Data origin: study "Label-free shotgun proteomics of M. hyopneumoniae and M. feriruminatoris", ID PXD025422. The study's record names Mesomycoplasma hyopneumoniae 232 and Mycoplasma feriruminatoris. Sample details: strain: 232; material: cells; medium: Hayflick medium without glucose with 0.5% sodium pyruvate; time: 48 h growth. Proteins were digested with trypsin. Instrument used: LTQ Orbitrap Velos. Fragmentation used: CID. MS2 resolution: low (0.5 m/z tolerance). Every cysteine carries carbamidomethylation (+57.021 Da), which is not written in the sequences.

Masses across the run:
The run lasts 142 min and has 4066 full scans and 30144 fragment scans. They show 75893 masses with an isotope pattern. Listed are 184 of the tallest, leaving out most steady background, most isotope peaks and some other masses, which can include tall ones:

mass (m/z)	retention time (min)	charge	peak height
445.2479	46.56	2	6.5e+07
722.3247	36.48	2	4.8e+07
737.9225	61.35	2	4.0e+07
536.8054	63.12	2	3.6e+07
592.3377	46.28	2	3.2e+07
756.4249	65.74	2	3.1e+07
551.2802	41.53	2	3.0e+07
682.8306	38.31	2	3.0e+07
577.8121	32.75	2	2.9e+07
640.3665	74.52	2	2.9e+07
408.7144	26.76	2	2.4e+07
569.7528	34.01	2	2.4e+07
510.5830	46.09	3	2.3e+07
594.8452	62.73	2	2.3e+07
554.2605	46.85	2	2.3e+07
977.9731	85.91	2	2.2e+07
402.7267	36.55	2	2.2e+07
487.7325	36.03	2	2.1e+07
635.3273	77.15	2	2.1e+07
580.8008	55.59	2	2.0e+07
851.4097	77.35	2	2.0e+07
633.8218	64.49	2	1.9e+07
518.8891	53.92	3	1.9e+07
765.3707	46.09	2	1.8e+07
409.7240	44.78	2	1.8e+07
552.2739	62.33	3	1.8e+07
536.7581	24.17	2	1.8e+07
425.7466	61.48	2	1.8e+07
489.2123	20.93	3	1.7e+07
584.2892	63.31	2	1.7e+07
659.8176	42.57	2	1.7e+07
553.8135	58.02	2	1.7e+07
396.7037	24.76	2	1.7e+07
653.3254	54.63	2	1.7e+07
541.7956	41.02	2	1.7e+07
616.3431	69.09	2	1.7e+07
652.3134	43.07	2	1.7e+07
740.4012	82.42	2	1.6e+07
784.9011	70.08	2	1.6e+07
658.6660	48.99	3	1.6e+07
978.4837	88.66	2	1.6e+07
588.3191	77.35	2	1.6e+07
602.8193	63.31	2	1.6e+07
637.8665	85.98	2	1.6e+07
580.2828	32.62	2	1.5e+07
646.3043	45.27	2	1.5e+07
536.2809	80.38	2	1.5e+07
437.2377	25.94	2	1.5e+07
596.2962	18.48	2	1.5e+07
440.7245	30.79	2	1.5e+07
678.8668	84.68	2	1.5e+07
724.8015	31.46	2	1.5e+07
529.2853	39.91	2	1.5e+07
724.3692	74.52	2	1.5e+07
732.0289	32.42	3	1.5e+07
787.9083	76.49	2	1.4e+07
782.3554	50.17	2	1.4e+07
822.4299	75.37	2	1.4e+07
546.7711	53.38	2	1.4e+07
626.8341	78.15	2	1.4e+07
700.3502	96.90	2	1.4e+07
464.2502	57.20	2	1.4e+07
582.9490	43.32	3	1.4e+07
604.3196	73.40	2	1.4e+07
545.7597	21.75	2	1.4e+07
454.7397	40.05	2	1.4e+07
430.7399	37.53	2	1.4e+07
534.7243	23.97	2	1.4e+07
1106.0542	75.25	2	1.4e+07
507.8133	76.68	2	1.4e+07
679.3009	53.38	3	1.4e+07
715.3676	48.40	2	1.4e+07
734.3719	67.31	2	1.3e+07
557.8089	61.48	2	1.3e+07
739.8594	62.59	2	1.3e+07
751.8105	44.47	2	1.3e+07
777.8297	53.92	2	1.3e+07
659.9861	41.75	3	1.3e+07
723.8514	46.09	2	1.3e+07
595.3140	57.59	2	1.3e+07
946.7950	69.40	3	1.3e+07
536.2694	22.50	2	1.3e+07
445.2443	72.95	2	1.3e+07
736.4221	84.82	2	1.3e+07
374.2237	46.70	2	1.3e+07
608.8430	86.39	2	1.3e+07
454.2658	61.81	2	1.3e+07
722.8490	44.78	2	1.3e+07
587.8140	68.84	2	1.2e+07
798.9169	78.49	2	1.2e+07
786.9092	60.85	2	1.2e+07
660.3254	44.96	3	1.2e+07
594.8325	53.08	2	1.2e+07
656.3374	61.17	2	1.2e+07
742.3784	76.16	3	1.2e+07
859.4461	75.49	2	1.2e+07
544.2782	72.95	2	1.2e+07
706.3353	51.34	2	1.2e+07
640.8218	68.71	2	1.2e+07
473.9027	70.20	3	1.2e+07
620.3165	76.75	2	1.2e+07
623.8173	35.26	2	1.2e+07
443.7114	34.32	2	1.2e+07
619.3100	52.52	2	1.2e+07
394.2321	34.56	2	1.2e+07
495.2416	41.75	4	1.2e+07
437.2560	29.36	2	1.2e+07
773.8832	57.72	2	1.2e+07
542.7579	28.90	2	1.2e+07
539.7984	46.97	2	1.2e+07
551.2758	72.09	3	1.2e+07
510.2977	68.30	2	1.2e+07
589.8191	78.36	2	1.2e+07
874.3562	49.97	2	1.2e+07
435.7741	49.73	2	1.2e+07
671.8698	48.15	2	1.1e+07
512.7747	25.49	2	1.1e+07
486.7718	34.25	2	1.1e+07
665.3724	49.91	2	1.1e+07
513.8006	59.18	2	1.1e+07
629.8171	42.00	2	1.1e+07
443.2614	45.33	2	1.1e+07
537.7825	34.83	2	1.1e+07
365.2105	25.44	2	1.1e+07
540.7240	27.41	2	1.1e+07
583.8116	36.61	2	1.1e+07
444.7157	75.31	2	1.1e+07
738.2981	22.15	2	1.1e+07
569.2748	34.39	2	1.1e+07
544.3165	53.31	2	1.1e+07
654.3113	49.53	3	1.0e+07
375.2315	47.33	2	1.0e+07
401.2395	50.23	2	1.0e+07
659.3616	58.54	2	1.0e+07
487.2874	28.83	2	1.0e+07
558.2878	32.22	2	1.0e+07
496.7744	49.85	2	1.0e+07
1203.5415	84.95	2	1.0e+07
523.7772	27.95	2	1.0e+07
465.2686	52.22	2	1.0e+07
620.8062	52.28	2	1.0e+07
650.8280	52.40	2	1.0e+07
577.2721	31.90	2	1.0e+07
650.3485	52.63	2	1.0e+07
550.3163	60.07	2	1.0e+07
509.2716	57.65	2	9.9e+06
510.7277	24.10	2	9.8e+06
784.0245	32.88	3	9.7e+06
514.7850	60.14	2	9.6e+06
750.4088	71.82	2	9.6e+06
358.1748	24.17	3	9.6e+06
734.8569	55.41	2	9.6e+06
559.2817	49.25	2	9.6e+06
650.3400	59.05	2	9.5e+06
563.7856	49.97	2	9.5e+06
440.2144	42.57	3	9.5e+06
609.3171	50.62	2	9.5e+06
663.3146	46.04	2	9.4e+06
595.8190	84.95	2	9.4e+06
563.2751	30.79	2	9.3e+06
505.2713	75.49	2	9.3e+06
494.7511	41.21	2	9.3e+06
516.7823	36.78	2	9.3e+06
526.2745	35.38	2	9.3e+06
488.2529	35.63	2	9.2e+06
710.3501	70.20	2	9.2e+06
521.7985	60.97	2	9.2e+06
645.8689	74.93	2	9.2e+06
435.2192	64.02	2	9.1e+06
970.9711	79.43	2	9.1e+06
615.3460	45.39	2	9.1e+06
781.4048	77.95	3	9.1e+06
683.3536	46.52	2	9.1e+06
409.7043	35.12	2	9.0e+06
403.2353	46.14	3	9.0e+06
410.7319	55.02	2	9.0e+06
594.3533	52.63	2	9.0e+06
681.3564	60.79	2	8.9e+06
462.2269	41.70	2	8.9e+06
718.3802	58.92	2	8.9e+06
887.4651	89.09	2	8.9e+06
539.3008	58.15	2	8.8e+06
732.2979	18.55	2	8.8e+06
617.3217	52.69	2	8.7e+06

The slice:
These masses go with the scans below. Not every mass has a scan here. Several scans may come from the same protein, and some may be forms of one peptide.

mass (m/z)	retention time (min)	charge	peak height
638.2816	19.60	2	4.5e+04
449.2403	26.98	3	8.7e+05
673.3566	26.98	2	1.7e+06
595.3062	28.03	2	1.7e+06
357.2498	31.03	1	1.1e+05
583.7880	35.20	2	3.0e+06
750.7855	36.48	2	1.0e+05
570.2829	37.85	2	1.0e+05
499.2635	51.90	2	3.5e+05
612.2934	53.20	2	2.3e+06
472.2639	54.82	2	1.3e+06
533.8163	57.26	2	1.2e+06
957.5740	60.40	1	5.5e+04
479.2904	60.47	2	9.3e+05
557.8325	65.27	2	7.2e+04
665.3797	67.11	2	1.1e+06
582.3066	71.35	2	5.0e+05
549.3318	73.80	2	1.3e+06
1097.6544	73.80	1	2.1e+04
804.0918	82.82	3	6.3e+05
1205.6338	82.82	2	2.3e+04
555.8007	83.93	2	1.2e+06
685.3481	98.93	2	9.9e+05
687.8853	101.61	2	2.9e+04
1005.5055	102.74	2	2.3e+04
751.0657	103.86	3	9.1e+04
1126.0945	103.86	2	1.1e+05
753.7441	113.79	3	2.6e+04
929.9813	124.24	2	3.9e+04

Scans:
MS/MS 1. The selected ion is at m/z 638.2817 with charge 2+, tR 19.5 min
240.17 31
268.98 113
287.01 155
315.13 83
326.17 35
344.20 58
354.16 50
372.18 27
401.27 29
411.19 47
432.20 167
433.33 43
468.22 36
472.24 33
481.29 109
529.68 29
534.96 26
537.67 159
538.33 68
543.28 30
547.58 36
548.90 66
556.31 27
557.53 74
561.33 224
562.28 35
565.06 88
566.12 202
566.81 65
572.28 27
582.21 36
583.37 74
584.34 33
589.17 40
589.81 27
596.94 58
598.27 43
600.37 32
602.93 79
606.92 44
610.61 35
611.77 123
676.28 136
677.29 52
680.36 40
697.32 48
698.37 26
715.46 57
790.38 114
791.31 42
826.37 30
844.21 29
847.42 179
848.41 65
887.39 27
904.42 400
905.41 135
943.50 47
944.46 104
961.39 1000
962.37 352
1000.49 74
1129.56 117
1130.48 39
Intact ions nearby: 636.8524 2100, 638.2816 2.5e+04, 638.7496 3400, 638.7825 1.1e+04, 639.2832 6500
Peptide matches:
- GSGIGGGNDEREQ (confidence 99%)
Protein: ATP-dependent zinc metalloprotease FtsH (ftsH, Q601M7, Mesomycoplasma hyopneumoniae)
Peaks accounted for:
y9 961.39
y8 904.42
y9 isotope 962.37
y4 561.33
y7 847.42
y3 432.20
y10++ 537.67
y5 676.28
y8 isotope 905.41
b12 1129.56
y6 790.38
y9++ 481.29
y9-NH3 944.46
b4 315.13
b8-NH3 583.37
b11 1000.49
y7 isotope 848.41
a5 344.20
b9 715.46
y5 isotope 677.29
b5-H2O 354.16
b9-H2O 697.32
b6-H2O 411.19
y9-H2O 943.50
y3 isotope 433.33
y6 isotope 791.31
b12 isotope 1130.48
b7-H2O 468.22
b8-H2O 582.21
y4 isotope 562.28
b8-NH3 isotope 584.34
b8 600.37
b10-H2O 826.37
y4-H2O 543.28
a6 401.27
b5 372.18
y8-NH3 887.39
a8 572.28

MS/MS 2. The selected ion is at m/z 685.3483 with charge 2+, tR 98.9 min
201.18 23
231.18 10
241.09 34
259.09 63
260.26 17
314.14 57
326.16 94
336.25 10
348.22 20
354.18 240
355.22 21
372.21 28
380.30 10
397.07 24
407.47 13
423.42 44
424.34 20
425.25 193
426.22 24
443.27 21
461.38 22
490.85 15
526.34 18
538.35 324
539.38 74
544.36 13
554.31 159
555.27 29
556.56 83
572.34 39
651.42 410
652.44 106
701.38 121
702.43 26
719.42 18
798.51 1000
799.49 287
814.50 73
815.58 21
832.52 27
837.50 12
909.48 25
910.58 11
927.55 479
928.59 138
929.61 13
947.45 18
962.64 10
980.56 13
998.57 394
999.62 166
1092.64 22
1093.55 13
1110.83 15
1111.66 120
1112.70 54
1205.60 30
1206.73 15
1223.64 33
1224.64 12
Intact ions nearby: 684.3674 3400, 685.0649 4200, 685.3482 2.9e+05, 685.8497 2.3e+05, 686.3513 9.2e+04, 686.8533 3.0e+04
Peptide matches:
- EEIAEFIDYLK (confidence 99%)
Protein: ATP-dependent zinc metalloprotease FtsH (ftsH, Q601M7, Mesomycoplasma hyopneumoniae)
Peaks accounted for:
y6 798.51
y7 927.55
y5 651.42
y8 998.57
y4 538.35
y6 isotope 799.49
b3-H2O 354.18
b4-H2O 425.25
y8 isotope 999.62
b5-H2O 554.31
y7 isotope 928.59
b6-H2O 701.38
y9 1111.66
y5 isotope 652.44
y5++ 326.16
y9++ 556.56
y4 isotope 539.38
b7-H2O 814.50
b2 259.09
y9 isotope 1112.70
y3 423.42
b5 572.34
b2-H2O 241.09
b10-H2O 1205.60
b5-H2O isotope 555.27
b3 372.21
b7 832.52
b6-H2O isotope 702.43
y7-H2O 909.48
b9-H2O 1092.64
b7-H2O isotope 815.58
b4 443.27
b6 719.42
b8 947.45
b10-H2O isotope 1206.73
b9-H2O isotope 1093.55
a2 231.18

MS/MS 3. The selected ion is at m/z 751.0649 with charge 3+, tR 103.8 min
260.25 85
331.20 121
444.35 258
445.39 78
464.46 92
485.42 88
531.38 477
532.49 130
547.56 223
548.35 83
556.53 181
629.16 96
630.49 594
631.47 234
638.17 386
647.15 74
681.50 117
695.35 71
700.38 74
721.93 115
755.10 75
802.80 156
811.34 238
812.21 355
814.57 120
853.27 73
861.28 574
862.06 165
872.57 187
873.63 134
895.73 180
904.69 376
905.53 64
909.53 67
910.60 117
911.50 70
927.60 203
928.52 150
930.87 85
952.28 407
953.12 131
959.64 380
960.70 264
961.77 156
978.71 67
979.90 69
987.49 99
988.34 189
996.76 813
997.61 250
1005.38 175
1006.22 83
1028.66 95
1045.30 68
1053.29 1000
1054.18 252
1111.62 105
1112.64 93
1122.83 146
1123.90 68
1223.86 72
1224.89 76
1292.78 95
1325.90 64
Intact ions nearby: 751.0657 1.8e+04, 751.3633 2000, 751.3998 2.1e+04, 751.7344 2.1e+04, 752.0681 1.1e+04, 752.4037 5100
Peptide matches:
- NQLENTNITTYSELVSLAIK (confidence 99%)
Protein: ATP-dependent zinc metalloprotease FtsH (ftsH, Q601M7, Mesomycoplasma hyopneumoniae)
Peaks accounted for:
b19++ 1053.29
b18++ 996.76
y6 630.49
b15++ 861.28
y5 531.38
b17-H2O++ 952.28
b11-H2O++ 638.17
y9 959.64
b16++ 904.69
y9 isotope 960.70
y4 444.35
b14++ 811.34
y6 isotope 631.47
b8 927.60
y8 872.57
b10-H2O++ 556.53
y18++ 1005.38
b8 isotope 928.52
y8 isotope 873.63
y5 isotope 532.49
y3 331.20
b12-H2O++ 681.50
b10-H2O 1111.62
b18-H2O++ 987.49
b11 1292.78
b9 1028.66
b10-H2O isotope 1112.64
b8++ 464.46
b4 485.42
y2 260.25
y4 isotope 445.39
b13++ 755.10
b11++ 647.15
b6 700.38
y11 1223.86
b8-H2O 909.53

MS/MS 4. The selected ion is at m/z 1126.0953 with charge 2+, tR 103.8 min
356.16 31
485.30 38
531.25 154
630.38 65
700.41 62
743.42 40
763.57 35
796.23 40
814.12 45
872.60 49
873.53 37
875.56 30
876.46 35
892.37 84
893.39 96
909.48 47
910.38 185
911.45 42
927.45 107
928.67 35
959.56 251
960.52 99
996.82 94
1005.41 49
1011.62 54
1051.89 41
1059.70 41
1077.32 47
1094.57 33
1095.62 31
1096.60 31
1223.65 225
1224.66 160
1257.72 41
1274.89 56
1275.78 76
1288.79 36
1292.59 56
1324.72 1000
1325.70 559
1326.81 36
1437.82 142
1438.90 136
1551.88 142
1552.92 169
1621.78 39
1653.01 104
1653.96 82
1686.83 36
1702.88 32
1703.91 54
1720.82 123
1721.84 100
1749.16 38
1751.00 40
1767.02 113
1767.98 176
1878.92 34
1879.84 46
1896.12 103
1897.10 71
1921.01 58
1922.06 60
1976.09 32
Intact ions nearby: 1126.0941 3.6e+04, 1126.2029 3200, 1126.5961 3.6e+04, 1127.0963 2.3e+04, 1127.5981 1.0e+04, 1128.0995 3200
The same neutral mass as scan 3, in a different charge state and at about the same time. Shared peaks include that scan's b6, b8, b11, y5, y6, y8, y9 and y11.
Peptide matches:
- NQLENTNITTYSELVSLAIK (confidence 99%)
Protein: ATP-dependent zinc metalloprotease FtsH (ftsH, Q601M7, Mesomycoplasma hyopneumoniae)
Peaks accounted for:
y12 1324.72
y12 isotope 1325.70
y9 959.56
y11 1223.65
b8-NH3 910.38
y14 isotope 1552.92
y11 isotope 1224.66
y5 531.25
y14 1551.88
y13 1437.82
y13 isotope 1438.90
b15 1720.82
y16 1767.02
b8 927.45
y15 1653.01
y17 1896.12
b15 isotope 1721.84
y9 isotope 960.52
y15 isotope 1653.96
y17 isotope 1897.10
y6 630.38
b6 700.41
b17 isotope 1922.06
b17 1921.01
b11 1292.59
b9-NH3 1011.62
b15-NH3 1703.91
y8 872.60
b8-H2O 909.48
y17-NH3 isotope 1879.84
b8-NH3 isotope 911.45
b7-H2O 796.23
y7 743.42
b14 1621.78
b4 485.30
y17-NH3 1878.92
b15-H2O 1702.88
b3 356.16

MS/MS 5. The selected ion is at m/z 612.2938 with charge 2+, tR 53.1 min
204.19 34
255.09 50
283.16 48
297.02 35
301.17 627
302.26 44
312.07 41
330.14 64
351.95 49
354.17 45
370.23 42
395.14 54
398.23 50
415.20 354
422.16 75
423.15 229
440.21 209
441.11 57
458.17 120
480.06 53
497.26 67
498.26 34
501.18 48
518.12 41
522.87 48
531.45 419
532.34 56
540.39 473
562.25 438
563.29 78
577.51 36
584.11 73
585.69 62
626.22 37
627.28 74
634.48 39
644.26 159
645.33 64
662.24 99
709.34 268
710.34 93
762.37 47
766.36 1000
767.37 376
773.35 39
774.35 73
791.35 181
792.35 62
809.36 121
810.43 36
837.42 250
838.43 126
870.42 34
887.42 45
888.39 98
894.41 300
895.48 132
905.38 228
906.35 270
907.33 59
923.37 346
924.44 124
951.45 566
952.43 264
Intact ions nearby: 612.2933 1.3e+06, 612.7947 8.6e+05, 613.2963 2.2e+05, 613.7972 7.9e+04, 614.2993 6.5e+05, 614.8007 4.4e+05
Peptide matches:
- GSQGGAGFFNPGK (confidence 99%)
Protein: ATP-dependent zinc metalloprotease FtsH (ftsH, Q601M7, Mesomycoplasma hyopneumoniae)
Peaks accounted for:
y7 766.36
y3 301.17
y10 951.45
y11++ 540.39
y5 562.25
y7 isotope 767.37
y4 415.20
b10 923.37
y9 894.41
b10-NH3 906.35
y6 709.34
y10 isotope 952.43
y8 837.42
b10-H2O 905.38
b6-H2O 440.21
b9-H2O 791.35
b8-H2O 644.26
y9 isotope 895.48
y8 isotope 838.43
b10 isotope 924.44
b9 809.36
b6 458.17
b8 662.24
y6 isotope 710.34
y5 isotope 563.29
b7-H2O 497.26
b4 330.14
b10-NH3 isotope 907.33
y4-NH3 398.23
b3-H2O 255.09
y3-H2O 283.16
b5-NH3 370.23
b4-H2O 312.07
b9 isotope 810.43
y2 204.19

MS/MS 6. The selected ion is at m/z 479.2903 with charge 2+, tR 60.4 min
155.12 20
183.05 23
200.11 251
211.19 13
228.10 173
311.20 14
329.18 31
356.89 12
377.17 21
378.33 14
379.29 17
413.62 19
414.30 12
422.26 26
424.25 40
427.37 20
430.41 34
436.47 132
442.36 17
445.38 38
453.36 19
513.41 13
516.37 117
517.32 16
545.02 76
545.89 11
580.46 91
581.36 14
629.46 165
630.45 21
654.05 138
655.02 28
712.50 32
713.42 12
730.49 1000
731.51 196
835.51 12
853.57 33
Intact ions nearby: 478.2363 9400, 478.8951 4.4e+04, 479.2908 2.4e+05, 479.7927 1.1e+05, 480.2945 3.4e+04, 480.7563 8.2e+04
Peptide matches:
- NITLANIAK (confidence 99%)
Protein: ATP-dependent zinc metalloprotease FtsH (ftsH, Q601M7, Mesomycoplasma hyopneumoniae)
Peaks accounted for:
y7 730.49
a2 or y2-H2O 200.11
y7 isotope 731.51
b2 228.10
y6 629.46
y5 516.37
b4-H2O 424.25
y4 445.38
b3 329.18
y8++ 422.26
y6 isotope 630.45
y5 isotope 517.32
b2-NH3 211.19

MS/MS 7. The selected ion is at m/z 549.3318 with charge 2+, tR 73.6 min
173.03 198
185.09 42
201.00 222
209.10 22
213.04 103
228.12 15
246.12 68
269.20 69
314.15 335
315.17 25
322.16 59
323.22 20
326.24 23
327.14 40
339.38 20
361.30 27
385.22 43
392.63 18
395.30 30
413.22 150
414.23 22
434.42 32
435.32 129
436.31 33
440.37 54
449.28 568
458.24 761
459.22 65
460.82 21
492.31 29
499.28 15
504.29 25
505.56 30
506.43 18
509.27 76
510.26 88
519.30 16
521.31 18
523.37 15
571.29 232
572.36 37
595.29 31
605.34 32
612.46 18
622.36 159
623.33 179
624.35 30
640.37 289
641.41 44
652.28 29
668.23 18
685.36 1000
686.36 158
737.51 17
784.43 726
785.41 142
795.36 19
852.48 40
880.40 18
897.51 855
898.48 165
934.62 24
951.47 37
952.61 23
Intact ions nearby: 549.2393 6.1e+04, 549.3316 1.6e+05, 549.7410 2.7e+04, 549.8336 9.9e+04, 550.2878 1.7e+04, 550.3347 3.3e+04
Peptide matches:
- SIIVNLPDVK (confidence 99%)
Protein: ATP-dependent zinc metalloprotease FtsH (ftsH, Q601M7, Mesomycoplasma hyopneumoniae)
Peaks accounted for:
y6 685.36
y8 897.51
y4 458.24
y7 784.43
y8++ 449.28
b3 314.15
b6 640.37
y5 571.29
b2 201.00
a2 173.03
b6-NH3 623.33
y8 isotope 898.48
b6-H2O 622.36
y6 isotope 686.36
b4 413.22
y7 isotope 785.41
b5-NH3 510.26
b5-H2O 509.27
y2 246.12
y4 isotope 459.22
b6 isotope 641.41
a4 385.22
b8 852.48
b9 951.47
y5 isotope 572.36
b4-H2O 395.30
b6-NH3 isotope 624.35
y3 361.30
b9 isotope 952.61
b4 isotope 414.23
y2-H2O 228.12

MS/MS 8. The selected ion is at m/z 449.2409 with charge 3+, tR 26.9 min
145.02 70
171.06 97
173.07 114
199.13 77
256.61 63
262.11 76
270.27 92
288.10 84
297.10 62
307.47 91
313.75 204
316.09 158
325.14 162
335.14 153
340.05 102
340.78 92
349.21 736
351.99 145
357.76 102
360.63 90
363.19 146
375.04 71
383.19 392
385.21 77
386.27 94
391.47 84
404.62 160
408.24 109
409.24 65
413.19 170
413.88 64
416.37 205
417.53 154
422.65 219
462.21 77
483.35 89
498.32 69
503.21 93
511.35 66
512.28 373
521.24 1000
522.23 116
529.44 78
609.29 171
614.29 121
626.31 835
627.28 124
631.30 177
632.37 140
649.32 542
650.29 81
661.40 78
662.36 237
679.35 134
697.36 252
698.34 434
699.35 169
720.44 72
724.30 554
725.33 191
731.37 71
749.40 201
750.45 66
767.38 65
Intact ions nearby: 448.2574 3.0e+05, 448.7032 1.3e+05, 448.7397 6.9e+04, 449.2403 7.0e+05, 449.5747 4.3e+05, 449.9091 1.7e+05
Peptide matches:
- RLIENAQSATDK (confidence 99%)
Protein: ATP-dependent zinc metalloprotease FtsH (ftsH, Q601M7, Mesomycoplasma hyopneumoniae)
Peaks accounted for:
y5 521.24
b5 626.31
b6++ 349.21
y6 649.32
b3 383.19
b4 512.28
b6 697.36
b5++ 313.75
b5-NH3 609.29
b7++ 413.19
y6++ 325.14
y3 363.19
b6-H2O 679.35
b5 isotope 627.28
y5 isotope 522.23
y5-H2O 503.21
b2 270.27
y7++ 360.63
b9-H2O++ 483.35
y6 isotope 650.29
y2 262.11
y7 720.44
b4++ 256.61

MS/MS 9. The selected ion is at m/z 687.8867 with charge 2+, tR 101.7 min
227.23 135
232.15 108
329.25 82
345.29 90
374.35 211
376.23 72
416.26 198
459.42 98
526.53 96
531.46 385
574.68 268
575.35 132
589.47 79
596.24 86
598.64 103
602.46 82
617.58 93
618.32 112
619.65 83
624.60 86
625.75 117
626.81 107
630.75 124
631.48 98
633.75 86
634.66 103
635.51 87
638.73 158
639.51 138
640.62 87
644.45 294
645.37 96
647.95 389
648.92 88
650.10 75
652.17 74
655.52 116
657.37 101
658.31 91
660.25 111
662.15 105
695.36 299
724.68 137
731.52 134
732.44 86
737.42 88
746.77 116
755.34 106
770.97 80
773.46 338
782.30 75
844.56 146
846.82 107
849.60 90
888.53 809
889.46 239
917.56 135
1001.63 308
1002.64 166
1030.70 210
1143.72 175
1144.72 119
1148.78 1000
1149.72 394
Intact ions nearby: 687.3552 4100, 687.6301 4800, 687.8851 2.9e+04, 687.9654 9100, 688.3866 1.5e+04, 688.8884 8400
Peptide matches:
- IIFIDELDAIGR (confidence 99%)
Protein: ATP-dependent zinc metalloprotease FtsH (ftsH, Q601M7, Mesomycoplasma hyopneumoniae)
Peaks accounted for:
y10 1148.78
y8 888.53
y10 isotope 1149.72
y5 531.46
y7 773.46
y9 1001.63
y6 644.45
y8 isotope 889.46
b3 374.35
b9 1030.70
y4 416.26
b10 1143.72
y9 isotope 1002.64
b7 844.56
b2 227.23
b6 731.52
b10 isotope 1144.72
y2 232.15
y11++ 631.48
a4 459.42
y6 isotope 645.37
y3 345.29
b5 602.46

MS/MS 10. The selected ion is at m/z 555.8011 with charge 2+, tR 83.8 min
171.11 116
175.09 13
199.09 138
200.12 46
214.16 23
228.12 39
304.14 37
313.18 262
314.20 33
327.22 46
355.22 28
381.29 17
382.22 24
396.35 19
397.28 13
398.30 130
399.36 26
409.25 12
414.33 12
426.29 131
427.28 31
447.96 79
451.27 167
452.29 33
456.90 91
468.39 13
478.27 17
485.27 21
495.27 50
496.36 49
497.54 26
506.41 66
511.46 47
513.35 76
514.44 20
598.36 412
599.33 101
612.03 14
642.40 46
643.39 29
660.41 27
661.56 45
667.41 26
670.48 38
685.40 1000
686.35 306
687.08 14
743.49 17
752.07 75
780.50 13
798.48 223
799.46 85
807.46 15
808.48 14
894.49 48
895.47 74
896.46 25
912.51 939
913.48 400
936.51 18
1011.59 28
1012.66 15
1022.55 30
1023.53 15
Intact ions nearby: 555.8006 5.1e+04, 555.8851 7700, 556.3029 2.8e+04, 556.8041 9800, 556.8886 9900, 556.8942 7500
Peptide matches:
- VVNLSFFER (confidence 99%)
Protein: ATP-dependent zinc metalloprotease FtsH (ftsH, Q601M7, Mesomycoplasma hyopneumoniae)
Peaks accounted for:
y5 685.40
y7 912.51
y4 598.36
y7 isotope 913.48
y5 isotope 686.35
b3 313.18
y6 798.48
y3 451.27
b2 199.09
b4 426.29
a4 398.30
a2 171.11
y4 isotope 599.33
y7++ 456.90
y6 isotope 799.46
b5 513.35
y7-NH3 895.47
y8++ 506.41
b5-H2O 495.27
y7-H2O 894.49
b6-H2O 642.40
y2 304.14
y3 isotope 452.29
b4 isotope 427.28
y8 1011.59
b6 660.41
y5-H2O 667.41
y7-NH3 isotope 896.46
b5 isotope 514.44
b8 936.51
y8 isotope 1012.66
b7 807.46

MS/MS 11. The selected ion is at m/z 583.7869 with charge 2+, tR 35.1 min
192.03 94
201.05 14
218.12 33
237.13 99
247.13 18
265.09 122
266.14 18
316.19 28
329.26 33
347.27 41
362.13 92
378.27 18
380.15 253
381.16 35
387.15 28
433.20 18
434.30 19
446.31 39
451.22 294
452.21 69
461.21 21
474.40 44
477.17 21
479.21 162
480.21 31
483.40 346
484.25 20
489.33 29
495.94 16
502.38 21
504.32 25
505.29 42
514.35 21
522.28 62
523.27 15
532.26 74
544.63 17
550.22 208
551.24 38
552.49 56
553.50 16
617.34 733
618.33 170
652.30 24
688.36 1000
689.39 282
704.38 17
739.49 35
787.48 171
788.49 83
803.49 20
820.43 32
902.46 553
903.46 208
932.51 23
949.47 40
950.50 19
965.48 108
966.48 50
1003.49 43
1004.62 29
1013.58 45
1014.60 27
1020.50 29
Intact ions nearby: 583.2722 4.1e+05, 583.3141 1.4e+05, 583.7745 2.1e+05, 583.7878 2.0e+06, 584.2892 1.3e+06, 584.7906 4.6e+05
Peptide matches:
- YTDVAGNVEAK (confidence 99%)
Protein: ATP-dependent zinc metalloprotease FtsH (ftsH, Q601M7, Mesomycoplasma hyopneumoniae)
Peaks accounted for:
y7 688.36
y6 617.34
y9 902.46
a4 451.22
y7 isotope 689.39
b3 380.15
b5 550.22
y9 isotope 903.46
y8 787.48
y6 isotope 618.33
b4 479.21
b2 265.09
a2 237.13
b3-H2O 362.13
y8 isotope 788.49
b5-H2O 532.26
a5 522.28
y3 347.27
b9 949.47
y4 446.31
b5 isotope 551.24
b3 isotope 381.16
y2 218.12
y3-H2O 329.26
b8 820.43
b4 isotope 480.21
b10 1020.50
b9-NH3 932.51
b4-H2O 461.21
y10++ 502.38
b9 isotope 950.50
b2-H2O 247.13

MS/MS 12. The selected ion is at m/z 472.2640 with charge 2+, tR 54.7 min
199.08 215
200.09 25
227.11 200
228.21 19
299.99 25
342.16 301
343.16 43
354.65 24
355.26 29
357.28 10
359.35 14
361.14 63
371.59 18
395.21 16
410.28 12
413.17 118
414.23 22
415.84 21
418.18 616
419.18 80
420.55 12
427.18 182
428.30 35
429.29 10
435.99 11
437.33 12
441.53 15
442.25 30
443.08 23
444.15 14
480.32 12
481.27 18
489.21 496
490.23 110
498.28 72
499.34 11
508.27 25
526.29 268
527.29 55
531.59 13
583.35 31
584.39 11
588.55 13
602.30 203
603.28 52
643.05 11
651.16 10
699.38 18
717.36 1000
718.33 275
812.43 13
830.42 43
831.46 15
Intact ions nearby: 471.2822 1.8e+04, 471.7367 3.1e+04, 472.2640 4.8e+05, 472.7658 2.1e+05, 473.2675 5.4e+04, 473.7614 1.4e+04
Peptide matches:
- LLDLAGGER (confidence 99%)
Protein: ATP-dependent zinc metalloprotease FtsH (ftsH, Q601M7, Mesomycoplasma hyopneumoniae)
Peaks accounted for:
y7 717.36
y4 418.18
y5 489.21
b3 342.16
y7 isotope 718.33
b5 526.29
a2 199.08
y6 602.30
b2 227.11
a4 427.18
y5 isotope 490.23
y4 isotope 419.18
a5 498.28
y3 361.14
b5 isotope 527.29
y6 isotope 603.28
y8 830.42
b6 583.35
b5-H2O 508.27
y8++ 415.84
y8 isotope 831.46
b6 isotope 584.39

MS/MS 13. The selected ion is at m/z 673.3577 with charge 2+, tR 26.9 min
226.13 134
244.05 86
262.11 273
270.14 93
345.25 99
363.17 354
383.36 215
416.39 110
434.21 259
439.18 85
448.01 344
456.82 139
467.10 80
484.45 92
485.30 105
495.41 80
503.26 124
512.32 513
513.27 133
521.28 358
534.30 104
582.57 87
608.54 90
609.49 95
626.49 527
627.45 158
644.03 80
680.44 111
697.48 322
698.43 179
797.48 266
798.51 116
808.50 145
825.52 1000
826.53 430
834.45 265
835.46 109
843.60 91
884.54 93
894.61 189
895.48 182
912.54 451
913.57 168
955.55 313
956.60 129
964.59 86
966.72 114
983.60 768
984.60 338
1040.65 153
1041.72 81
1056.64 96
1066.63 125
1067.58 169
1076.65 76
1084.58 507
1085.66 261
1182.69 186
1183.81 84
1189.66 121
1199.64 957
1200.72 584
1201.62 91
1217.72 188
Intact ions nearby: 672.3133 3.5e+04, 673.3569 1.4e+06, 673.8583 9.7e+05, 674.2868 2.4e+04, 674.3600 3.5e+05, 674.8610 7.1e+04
Same neutral mass as scan 8, at another charge and at about the same time. The peaks in common include that scan's b2, b3, b4, b5, b6, y2, y3 and y5.
Peptide matches:
- RLIENAQSATDK (confidence 99%)
Protein: ATP-dependent zinc metalloprotease FtsH (ftsH, Q601M7, Mesomycoplasma hyopneumoniae)
Peaks accounted for:
b7 825.52
b11 1199.64
b9 983.60
b11 isotope 1200.72
b5 626.49
b4 512.32
b10 1084.58
b8 912.54
b7 isotope 826.53
y5 521.28
y3 363.17
b9 isotope 984.60
b6 697.48
y2 262.11
a7 797.48
y8 834.45
b10 isotope 1085.66
y4 434.21
b3 383.36
b8-H2O 894.61
b11-NH3 1182.69
b6 isotope 698.43
b10-NH3 1067.58
b8 isotope 913.57
b5 isotope 627.45
b7-NH3 808.50
b8++ 456.82
b4 isotope 513.27
b10-H2O 1066.63
y5-H2O 503.26
y11 1189.66
b6-NH3 680.44
y8 isotope 835.46
y3-H2O 345.25
a10 1056.64
a8 884.54
b2 270.14
a4 484.45
b11-NH3 isotope 1183.81
b4-NH3 495.41
y10 1076.65

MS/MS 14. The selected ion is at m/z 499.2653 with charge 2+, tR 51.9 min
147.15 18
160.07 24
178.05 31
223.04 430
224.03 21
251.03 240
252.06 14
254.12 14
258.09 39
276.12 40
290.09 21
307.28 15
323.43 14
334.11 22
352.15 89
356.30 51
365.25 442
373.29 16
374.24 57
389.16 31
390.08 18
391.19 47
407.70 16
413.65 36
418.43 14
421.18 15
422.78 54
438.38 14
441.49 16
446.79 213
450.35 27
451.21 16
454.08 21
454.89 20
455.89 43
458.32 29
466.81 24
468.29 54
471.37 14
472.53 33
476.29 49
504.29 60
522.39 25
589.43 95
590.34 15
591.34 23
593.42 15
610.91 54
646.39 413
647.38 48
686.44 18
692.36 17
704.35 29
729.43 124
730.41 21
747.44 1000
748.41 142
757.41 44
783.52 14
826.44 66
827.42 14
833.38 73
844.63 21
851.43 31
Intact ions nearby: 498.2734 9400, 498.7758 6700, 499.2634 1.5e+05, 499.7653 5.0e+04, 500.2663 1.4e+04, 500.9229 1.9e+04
Peptide matches:
- SYTGLSLEK (confidence 99%)
Protein: ATP-dependent zinc metalloprotease FtsH (ftsH, Q601M7, Mesomycoplasma hyopneumoniae)
Peaks accounted for:
y7 747.44
y7-H2O++ 365.25
a2 223.04
y6 646.39
b2 251.03
y8-H2O++ 446.79
y7 isotope 748.41
y7-H2O 729.43
y5 589.43
b3 352.15
b8-H2O 833.38
b5-H2O 504.29
y7++ 374.24
y4 476.29
y6 isotope 647.38
b4-H2O 391.19
y8++ 455.89
y2 276.12
y2-H2O 258.09
y3 389.16
b8 851.43
y4-H2O 458.32
b7-H2O 704.35
b5 522.39
b6-H2O 591.34
b3-H2O 334.11
y1 147.15
y5 isotope 590.34

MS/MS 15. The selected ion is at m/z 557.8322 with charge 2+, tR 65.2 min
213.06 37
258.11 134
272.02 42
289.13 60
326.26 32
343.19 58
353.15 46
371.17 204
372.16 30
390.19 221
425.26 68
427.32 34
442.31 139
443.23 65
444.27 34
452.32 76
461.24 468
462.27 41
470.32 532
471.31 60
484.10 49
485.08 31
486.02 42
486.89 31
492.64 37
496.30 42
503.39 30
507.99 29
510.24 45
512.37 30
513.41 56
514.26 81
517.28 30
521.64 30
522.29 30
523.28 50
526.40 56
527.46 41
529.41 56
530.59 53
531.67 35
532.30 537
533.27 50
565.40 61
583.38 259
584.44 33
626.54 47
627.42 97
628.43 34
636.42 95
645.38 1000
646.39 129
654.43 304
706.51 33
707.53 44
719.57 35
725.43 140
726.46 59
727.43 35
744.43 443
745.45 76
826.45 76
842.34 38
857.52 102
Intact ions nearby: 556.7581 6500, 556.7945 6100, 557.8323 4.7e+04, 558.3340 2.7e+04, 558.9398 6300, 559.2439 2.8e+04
Peptide matches:
- SGLLVIAATNR (confidence 99%)
Protein: ATP-dependent zinc metalloprotease FtsH (ftsH, Q601M7, Mesomycoplasma hyopneumoniae)
Peaks accounted for:
y6 645.38
y5 532.30
b5 470.32
y4 461.24
y7 744.43
b7 654.43
b6 583.38
y3 390.19
b4 371.17
b8 725.43
a5 442.31
b3 258.11
y6 isotope 646.39
y8 857.52
y6-H2O 627.42
b7-H2O 636.42
y5-H2O or y10++ 514.26
y7 isotope 745.45
b5-H2O 452.32
b9 826.45
b6-H2O 565.40
b5 isotope 471.31
y2 289.13
a4 343.19
y5 isotope 533.27
b4-H2O 353.15
b8-H2O 707.53
y4 isotope 462.27
b6 isotope 584.44

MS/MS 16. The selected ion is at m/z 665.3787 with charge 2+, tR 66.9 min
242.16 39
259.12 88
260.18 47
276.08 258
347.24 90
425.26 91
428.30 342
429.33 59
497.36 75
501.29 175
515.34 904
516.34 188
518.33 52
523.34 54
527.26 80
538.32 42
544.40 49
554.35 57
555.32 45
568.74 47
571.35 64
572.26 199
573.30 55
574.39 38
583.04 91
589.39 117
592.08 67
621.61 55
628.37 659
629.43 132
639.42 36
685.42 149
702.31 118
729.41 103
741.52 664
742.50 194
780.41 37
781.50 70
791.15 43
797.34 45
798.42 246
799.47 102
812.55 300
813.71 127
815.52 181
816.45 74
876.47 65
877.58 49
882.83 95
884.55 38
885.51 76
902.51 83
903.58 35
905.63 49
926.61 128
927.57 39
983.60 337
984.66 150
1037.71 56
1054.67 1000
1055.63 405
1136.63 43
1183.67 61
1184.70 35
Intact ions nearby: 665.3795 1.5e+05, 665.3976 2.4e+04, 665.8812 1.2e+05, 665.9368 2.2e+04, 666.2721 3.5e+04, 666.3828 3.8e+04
Peptide matches:
- FQAGNALISPAIK (confidence 99%)
Protein: ATP-dependent zinc metalloprotease FtsH (ftsH, Q601M7, Mesomycoplasma hyopneumoniae)
Peaks accounted for:
y11 1054.67
y5 515.34
y7 741.52
y6 628.37
y11 isotope 1055.63
y4 428.30
y10 983.60
y8 812.55
b2 276.08
b8-NH3 798.42
b6-NH3 572.26
y7 isotope 742.50
y5 isotope 516.34
b8 815.52
b5-NH3 501.29
y10 isotope 984.66
b7-NH3 685.42
y6 isotope 629.43
y9 926.61
y8 isotope 813.71
b7 702.31
b6 589.39
b8-NH3 isotope 799.47
y12-H2O++ 583.04
b3 347.24
b2-NH3 259.12
b9 902.51
b9-NH3 885.51
y5-H2O 497.36
b8 isotope 816.45
b6-H2O 571.35
b12 1183.67
y4 isotope 429.33
y11-NH3 1037.71
b6-NH3 isotope 573.30
b5 518.33
y2 260.18
y2-H2O 242.16
y9 isotope 927.57
b9-H2O 884.55
b9 isotope 903.58
b12 isotope 1184.70

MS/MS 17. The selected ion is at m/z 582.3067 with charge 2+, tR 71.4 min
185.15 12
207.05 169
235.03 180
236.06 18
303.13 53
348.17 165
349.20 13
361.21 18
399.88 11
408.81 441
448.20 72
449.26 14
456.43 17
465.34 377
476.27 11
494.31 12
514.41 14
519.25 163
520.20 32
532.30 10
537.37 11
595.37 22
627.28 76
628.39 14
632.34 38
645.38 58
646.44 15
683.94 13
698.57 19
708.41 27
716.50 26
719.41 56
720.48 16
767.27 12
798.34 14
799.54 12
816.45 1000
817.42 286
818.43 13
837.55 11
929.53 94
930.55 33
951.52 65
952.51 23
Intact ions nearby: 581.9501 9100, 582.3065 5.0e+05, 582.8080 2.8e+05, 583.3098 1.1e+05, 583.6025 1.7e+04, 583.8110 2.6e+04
Peptide matches:
- SFLPSIASADR (confidence 99%)
Protein: ATP-dependent zinc metalloprotease FtsH (ftsH, Q601M7, Mesomycoplasma hyopneumoniae)
Peaks accounted for:
y8 816.45
y8++ 408.81
y9++ 465.34
y8 isotope 817.42
b2 235.03
a2 207.05
b3 348.17
y5 519.25
y9 929.53
b6-H2O 627.28
y4 448.20
b6 645.38
y7 719.41
y6 632.34
y9 isotope 930.55
y5 isotope 520.20
b7 716.50
y3 361.21
y7 isotope 720.48
b6 isotope 646.44
y4 isotope 449.26
b6-H2O isotope 628.39
b5 532.30

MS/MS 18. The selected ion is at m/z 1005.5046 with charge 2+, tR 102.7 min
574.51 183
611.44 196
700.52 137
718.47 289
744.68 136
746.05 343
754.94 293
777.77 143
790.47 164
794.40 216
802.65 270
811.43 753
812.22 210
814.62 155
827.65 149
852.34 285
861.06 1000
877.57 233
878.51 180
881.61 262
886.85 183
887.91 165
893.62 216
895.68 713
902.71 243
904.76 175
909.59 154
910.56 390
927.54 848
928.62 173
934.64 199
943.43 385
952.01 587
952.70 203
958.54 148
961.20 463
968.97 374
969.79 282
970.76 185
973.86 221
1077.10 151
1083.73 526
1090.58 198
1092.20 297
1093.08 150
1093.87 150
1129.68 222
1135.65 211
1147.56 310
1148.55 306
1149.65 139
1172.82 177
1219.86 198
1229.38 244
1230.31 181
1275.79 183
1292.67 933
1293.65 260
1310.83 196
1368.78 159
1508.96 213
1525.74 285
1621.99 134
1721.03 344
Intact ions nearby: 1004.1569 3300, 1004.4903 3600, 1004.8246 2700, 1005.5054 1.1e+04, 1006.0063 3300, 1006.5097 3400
Against scan 3, this peptide measures about 241.18 Da lighter. Shared peaks include scan 3's b8 and b11. Moved by the same mass: scan 3's y9 to 718.47 (y7 here).
Peptide matches:
- NQLENTNITTYSELVSLA (confidence 99%)
Protein: ATP-dependent zinc metalloprotease FtsH (ftsH, Q601M7, Mesomycoplasma hyopneumoniae)
Peaks accounted for:
b11 1292.67
b8 927.54
y10 1083.73
b8-NH3 910.56
b15 1721.03
y7 718.47
y14 1525.74
y8 881.61
b11 isotope 1293.65
b10 1129.68
b13 or y14-NH3 1508.96
y12 1310.83
b11-NH3 1275.79
b8 isotope 928.62
b7 814.62
b8-H2O 909.59
b6 or y7-H2O 700.52
b14 1621.99

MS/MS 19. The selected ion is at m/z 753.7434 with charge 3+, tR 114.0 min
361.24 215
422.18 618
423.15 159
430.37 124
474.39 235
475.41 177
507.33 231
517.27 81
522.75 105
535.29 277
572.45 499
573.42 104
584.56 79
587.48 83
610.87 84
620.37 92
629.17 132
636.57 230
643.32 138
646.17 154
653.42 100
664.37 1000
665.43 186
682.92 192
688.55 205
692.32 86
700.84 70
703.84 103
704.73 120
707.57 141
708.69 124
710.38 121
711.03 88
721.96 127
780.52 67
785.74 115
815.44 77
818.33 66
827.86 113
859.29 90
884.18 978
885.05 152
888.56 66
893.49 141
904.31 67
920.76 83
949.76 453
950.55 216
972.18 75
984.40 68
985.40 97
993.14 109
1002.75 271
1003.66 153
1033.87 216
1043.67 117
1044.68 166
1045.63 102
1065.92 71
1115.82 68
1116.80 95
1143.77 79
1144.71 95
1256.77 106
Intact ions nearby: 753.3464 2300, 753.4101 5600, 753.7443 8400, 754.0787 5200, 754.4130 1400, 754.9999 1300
Peptide matches:
- TPGFSGAQLANVINEATLLSVR picked at isotope +1 (confidence 85%)
- TPGFSGAQLANVIN(+0.98)EATLLSVR (confidence 5%)
Either deamidation, or the instrument picked a heavier isotope.
Protein: ATP-dependent zinc metalloprotease FtsH (ftsH, Q601M7, Mesomycoplasma hyopneumoniae)
Peaks accounted for (best match):
b18-H2O++ 884.18
b12++ 572.45
b19++ 949.76
y9 1002.75
y4 474.39
b21-H2O++ 1033.87
y3 361.24
y6 688.55
b11 1044.68
y9 isotope 1003.66
b13++ 629.17
b20++ or y19-H2O++ 993.14
b13 1256.77
b11++ 522.75
b11 isotope 1045.63
y5 587.48
b12 1143.77
y13++ 700.84
y10 1115.82
y8 888.56

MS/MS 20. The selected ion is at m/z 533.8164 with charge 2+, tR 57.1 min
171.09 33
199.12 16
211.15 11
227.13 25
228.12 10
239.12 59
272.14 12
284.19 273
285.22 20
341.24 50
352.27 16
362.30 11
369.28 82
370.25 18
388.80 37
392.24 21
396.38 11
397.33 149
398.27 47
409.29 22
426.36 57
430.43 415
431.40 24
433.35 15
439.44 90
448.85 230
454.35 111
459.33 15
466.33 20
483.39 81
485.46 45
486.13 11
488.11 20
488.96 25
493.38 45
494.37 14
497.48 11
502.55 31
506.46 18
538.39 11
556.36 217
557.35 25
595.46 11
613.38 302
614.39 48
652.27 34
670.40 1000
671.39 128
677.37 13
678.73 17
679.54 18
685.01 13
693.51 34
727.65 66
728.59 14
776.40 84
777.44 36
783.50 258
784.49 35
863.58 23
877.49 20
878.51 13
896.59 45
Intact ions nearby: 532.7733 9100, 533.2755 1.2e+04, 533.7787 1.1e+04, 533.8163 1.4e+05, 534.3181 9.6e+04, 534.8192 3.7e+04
Peptide matches:
- GILLGGPPGTGK (confidence 99%)
Protein: ATP-dependent zinc metalloprotease FtsH (ftsH, Q601M7, Mesomycoplasma hyopneumoniae)
Peaks accounted for:
y8 670.40
y7 613.38
b3 284.19
y9 783.50
y10++ 448.85
y6 556.36
b4 397.33
y8 isotope 671.39
b5 454.35
a4 369.28
a6 483.39
a5 426.36
y7 isotope 614.39
b4 isotope 398.27
y10 896.59
b6-H2O 493.38
y9 isotope 784.49
b2 171.09
y6 isotope 557.35
b10 863.58
y9++ 392.24
b6-H2O isotope 494.37

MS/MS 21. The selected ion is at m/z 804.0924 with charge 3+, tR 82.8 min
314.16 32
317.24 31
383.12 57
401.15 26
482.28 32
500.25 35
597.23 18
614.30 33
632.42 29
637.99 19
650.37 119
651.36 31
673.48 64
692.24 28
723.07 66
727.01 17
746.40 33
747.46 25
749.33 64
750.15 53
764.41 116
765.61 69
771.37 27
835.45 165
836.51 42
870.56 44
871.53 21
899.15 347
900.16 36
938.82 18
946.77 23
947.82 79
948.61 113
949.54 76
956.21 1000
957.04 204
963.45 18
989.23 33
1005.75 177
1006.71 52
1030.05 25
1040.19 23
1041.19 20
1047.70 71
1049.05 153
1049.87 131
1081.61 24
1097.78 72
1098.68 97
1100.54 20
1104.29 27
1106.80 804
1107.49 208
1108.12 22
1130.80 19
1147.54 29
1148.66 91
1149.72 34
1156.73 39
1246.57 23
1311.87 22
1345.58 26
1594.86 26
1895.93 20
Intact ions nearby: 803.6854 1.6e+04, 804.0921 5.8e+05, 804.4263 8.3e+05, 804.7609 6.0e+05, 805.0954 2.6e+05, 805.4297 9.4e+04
Peptide matches:
- VVDSVNGELDAYTVIANPHVIGK (confidence 99%)
Protein: ATP-dependent zinc metalloprotease FtsH (ftsH, Q601M7, Mesomycoplasma hyopneumoniae)
Peaks accounted for:
y18++ 956.21
y21++ 1106.80
y17++ 899.15
y19++ 1005.75
y8 835.45
y20++ 1049.05
y6 650.37
y7 764.41
y9 948.61
y11 1148.66
y9 isotope 949.54
y7 isotope 765.61
b13-H2O++ 673.48
y14++ 749.33
y16++ 870.56
y8 isotope 836.51
b5 500.25
y11 isotope 1149.72
y7-H2O 746.40
b6 614.30
b5-H2O 482.28
b3 314.16
y3 317.24
y6 isotope 651.36
y6-H2O 632.42
b21++ 1104.29
b13-H2O 1345.58
b4 401.15
y20-H2O++ 1040.19
y12 1311.87

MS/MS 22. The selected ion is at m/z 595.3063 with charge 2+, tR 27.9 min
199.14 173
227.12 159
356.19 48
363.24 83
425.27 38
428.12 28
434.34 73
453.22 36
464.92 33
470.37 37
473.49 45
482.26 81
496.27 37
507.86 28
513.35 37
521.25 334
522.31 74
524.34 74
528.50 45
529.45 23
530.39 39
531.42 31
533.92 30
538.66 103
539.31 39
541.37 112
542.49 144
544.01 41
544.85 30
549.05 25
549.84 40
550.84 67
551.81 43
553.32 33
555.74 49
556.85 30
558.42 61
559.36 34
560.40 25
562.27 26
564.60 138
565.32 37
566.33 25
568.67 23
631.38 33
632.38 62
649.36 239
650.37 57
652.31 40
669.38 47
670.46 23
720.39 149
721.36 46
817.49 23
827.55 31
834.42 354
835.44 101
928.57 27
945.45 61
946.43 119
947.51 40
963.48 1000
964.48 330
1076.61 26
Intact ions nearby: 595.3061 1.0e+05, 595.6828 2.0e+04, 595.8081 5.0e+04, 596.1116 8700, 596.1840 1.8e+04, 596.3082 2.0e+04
Against scan 13, this peptide measures about 156.10 Da lighter. The peaks in common include scan 13's y3, y4, y5, y8 and y10. Shifted by that mass: scan 13's b3 to 227.12 (b2 here), b4 to 356.19 (b3 here), b5 to 470.37 (b4 here), b6 to 541.37 (b5 here), b7 to 669.38 (b6 here).
Peptide matches:
- LIENAQSATDK (confidence 99%)
Protein: ATP-dependent zinc metalloprotease FtsH (ftsH, Q601M7, Mesomycoplasma hyopneumoniae)
Peaks accounted for:
y9 963.48
y8 834.42
y5 521.25
y9 isotope 964.48
y6 649.36
a2 199.14
b2 227.12
y7 720.39
y9-NH3 946.43
b5 541.37
y10++ 538.66
y8 isotope 835.44
y3 363.24
y9++ 482.26
b5-NH3 524.34
y5 isotope 522.31
y4 434.34
y6-NH3 632.38
y9-H2O 945.45
y6 isotope 650.37
b3 356.19
b6 669.38
y7 isotope 721.36
y9-NH3 isotope 947.51
b6-NH3 652.31
b4 470.37
a5 513.35
b4-NH3 453.22
y6-H2O 631.38
b8 827.55
b9 928.57
y10 1076.61
b6 isotope 670.46
y8-NH3 817.49

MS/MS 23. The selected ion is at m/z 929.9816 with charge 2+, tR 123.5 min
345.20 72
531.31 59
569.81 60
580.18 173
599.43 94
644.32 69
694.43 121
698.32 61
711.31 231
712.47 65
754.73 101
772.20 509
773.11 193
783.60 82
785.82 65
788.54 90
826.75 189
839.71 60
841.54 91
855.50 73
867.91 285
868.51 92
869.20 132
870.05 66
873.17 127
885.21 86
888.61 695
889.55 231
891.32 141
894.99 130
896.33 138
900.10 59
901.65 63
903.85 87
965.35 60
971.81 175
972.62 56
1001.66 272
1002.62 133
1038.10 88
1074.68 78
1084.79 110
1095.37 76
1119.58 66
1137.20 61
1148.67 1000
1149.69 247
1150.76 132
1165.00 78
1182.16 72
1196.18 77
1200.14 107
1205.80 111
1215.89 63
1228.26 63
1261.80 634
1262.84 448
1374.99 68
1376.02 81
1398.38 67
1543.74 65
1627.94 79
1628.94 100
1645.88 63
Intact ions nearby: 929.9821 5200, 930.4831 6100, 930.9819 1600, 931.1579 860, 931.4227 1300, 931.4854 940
Against scan 9, the neutral mass is about 484.19 Da heavier. Recurring here: scan 9's y3, y5, y6, y8, y9 and y10. Moved by the same mass, divided by the ion's charge: scan 9's b2 to 711.31 (b7 here), b6 to 1215.89 (b11 here), b10 to 1627.94 (b15 here), y11++ to 873.17 (y16++ here).
Peptide matches:
- NDSPAIIFIDELDAIGR (confidence 99%)
Protein: ATP-dependent zinc metalloprotease FtsH (ftsH, Q601M7, Mesomycoplasma hyopneumoniae)
Peaks accounted for:
y10 1148.67
y8 888.61
y11 1261.80
y14++ 772.20
y11 isotope 1262.84
y9 1001.66
y10 isotope 1149.69
y8 isotope 889.55
b7 711.31
b9 971.81
b6-H2O 580.18
y9 isotope 1002.62
y16++ 873.17
b7-NH3 694.43
b8-NH3 841.54
b15 1627.94
y3 345.20
y6 644.32
y12 1374.99
b7 isotope 712.47
b11 1215.89
y5 531.31
b9 isotope 972.62

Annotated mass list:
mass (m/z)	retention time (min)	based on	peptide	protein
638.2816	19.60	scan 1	GSGIGGGNDEREQ	ftsH
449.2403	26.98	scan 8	RLIENAQSATDK	ftsH
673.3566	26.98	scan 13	RLIENAQSATDK	ftsH
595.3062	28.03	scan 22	LIENAQSATDK	ftsH
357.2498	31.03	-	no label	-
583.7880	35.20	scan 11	YTDVAGNVEAK	ftsH
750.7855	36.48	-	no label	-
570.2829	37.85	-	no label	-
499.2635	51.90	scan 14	SYTGLSLEK	ftsH
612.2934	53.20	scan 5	GSQGGAGFFNPGK	ftsH
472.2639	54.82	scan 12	LLDLAGGER	ftsH
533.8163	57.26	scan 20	GILLGGPPGTGK	ftsH
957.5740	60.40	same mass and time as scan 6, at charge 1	NITLANIAK	ftsH
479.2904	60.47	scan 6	NITLANIAK	ftsH
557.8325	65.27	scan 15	SGLLVIAATNR	ftsH
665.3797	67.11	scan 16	FQAGNALISPAIK	ftsH
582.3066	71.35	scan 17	SFLPSIASADR	ftsH
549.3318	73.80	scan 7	SIIVNLPDVK	ftsH
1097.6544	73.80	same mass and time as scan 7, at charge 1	SIIVNLPDVK	ftsH
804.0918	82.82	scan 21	VVDSVNGELDAYTVIANPHVIGK	ftsH
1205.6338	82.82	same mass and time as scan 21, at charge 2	VVDSVNGELDAYTVIANPHVIGK	ftsH
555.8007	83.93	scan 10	VVNLSFFER	ftsH
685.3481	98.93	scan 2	EEIAEFIDYLK	ftsH
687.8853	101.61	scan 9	IIFIDELDAIGR	ftsH
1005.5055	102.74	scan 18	NQLENTNITTYSELVSLA	ftsH
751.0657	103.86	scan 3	NQLENTNITTYSELVSLAIK	ftsH
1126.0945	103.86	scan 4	NQLENTNITTYSELVSLAIK	ftsH
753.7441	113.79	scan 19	TPGFSGAQLANVINEATLLSVR picked at isotope +1	ftsH
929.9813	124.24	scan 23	NDSPAIIFIDELDAIGR	ftsH

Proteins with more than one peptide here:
- Scans 1, 2, 3, 4, 5, 6, 7, 8, 9, 10, 11, 12, 13, 14, 15, 16, 17, 18, 19, 20, 21, 22 and 23: 21 peptides of ATP-dependent zinc metalloprotease FtsH (ftsH, Q601M7, Mesomycoplasma hyopneumoniae). These scans cover residues 38-58, 75-130, 135-143, 150-158, 162-172, 204-216, 228-249, 264-275, 319-335, 338-350, 366-376, 393-402, 420-428 and 430-451 of its 715 residues.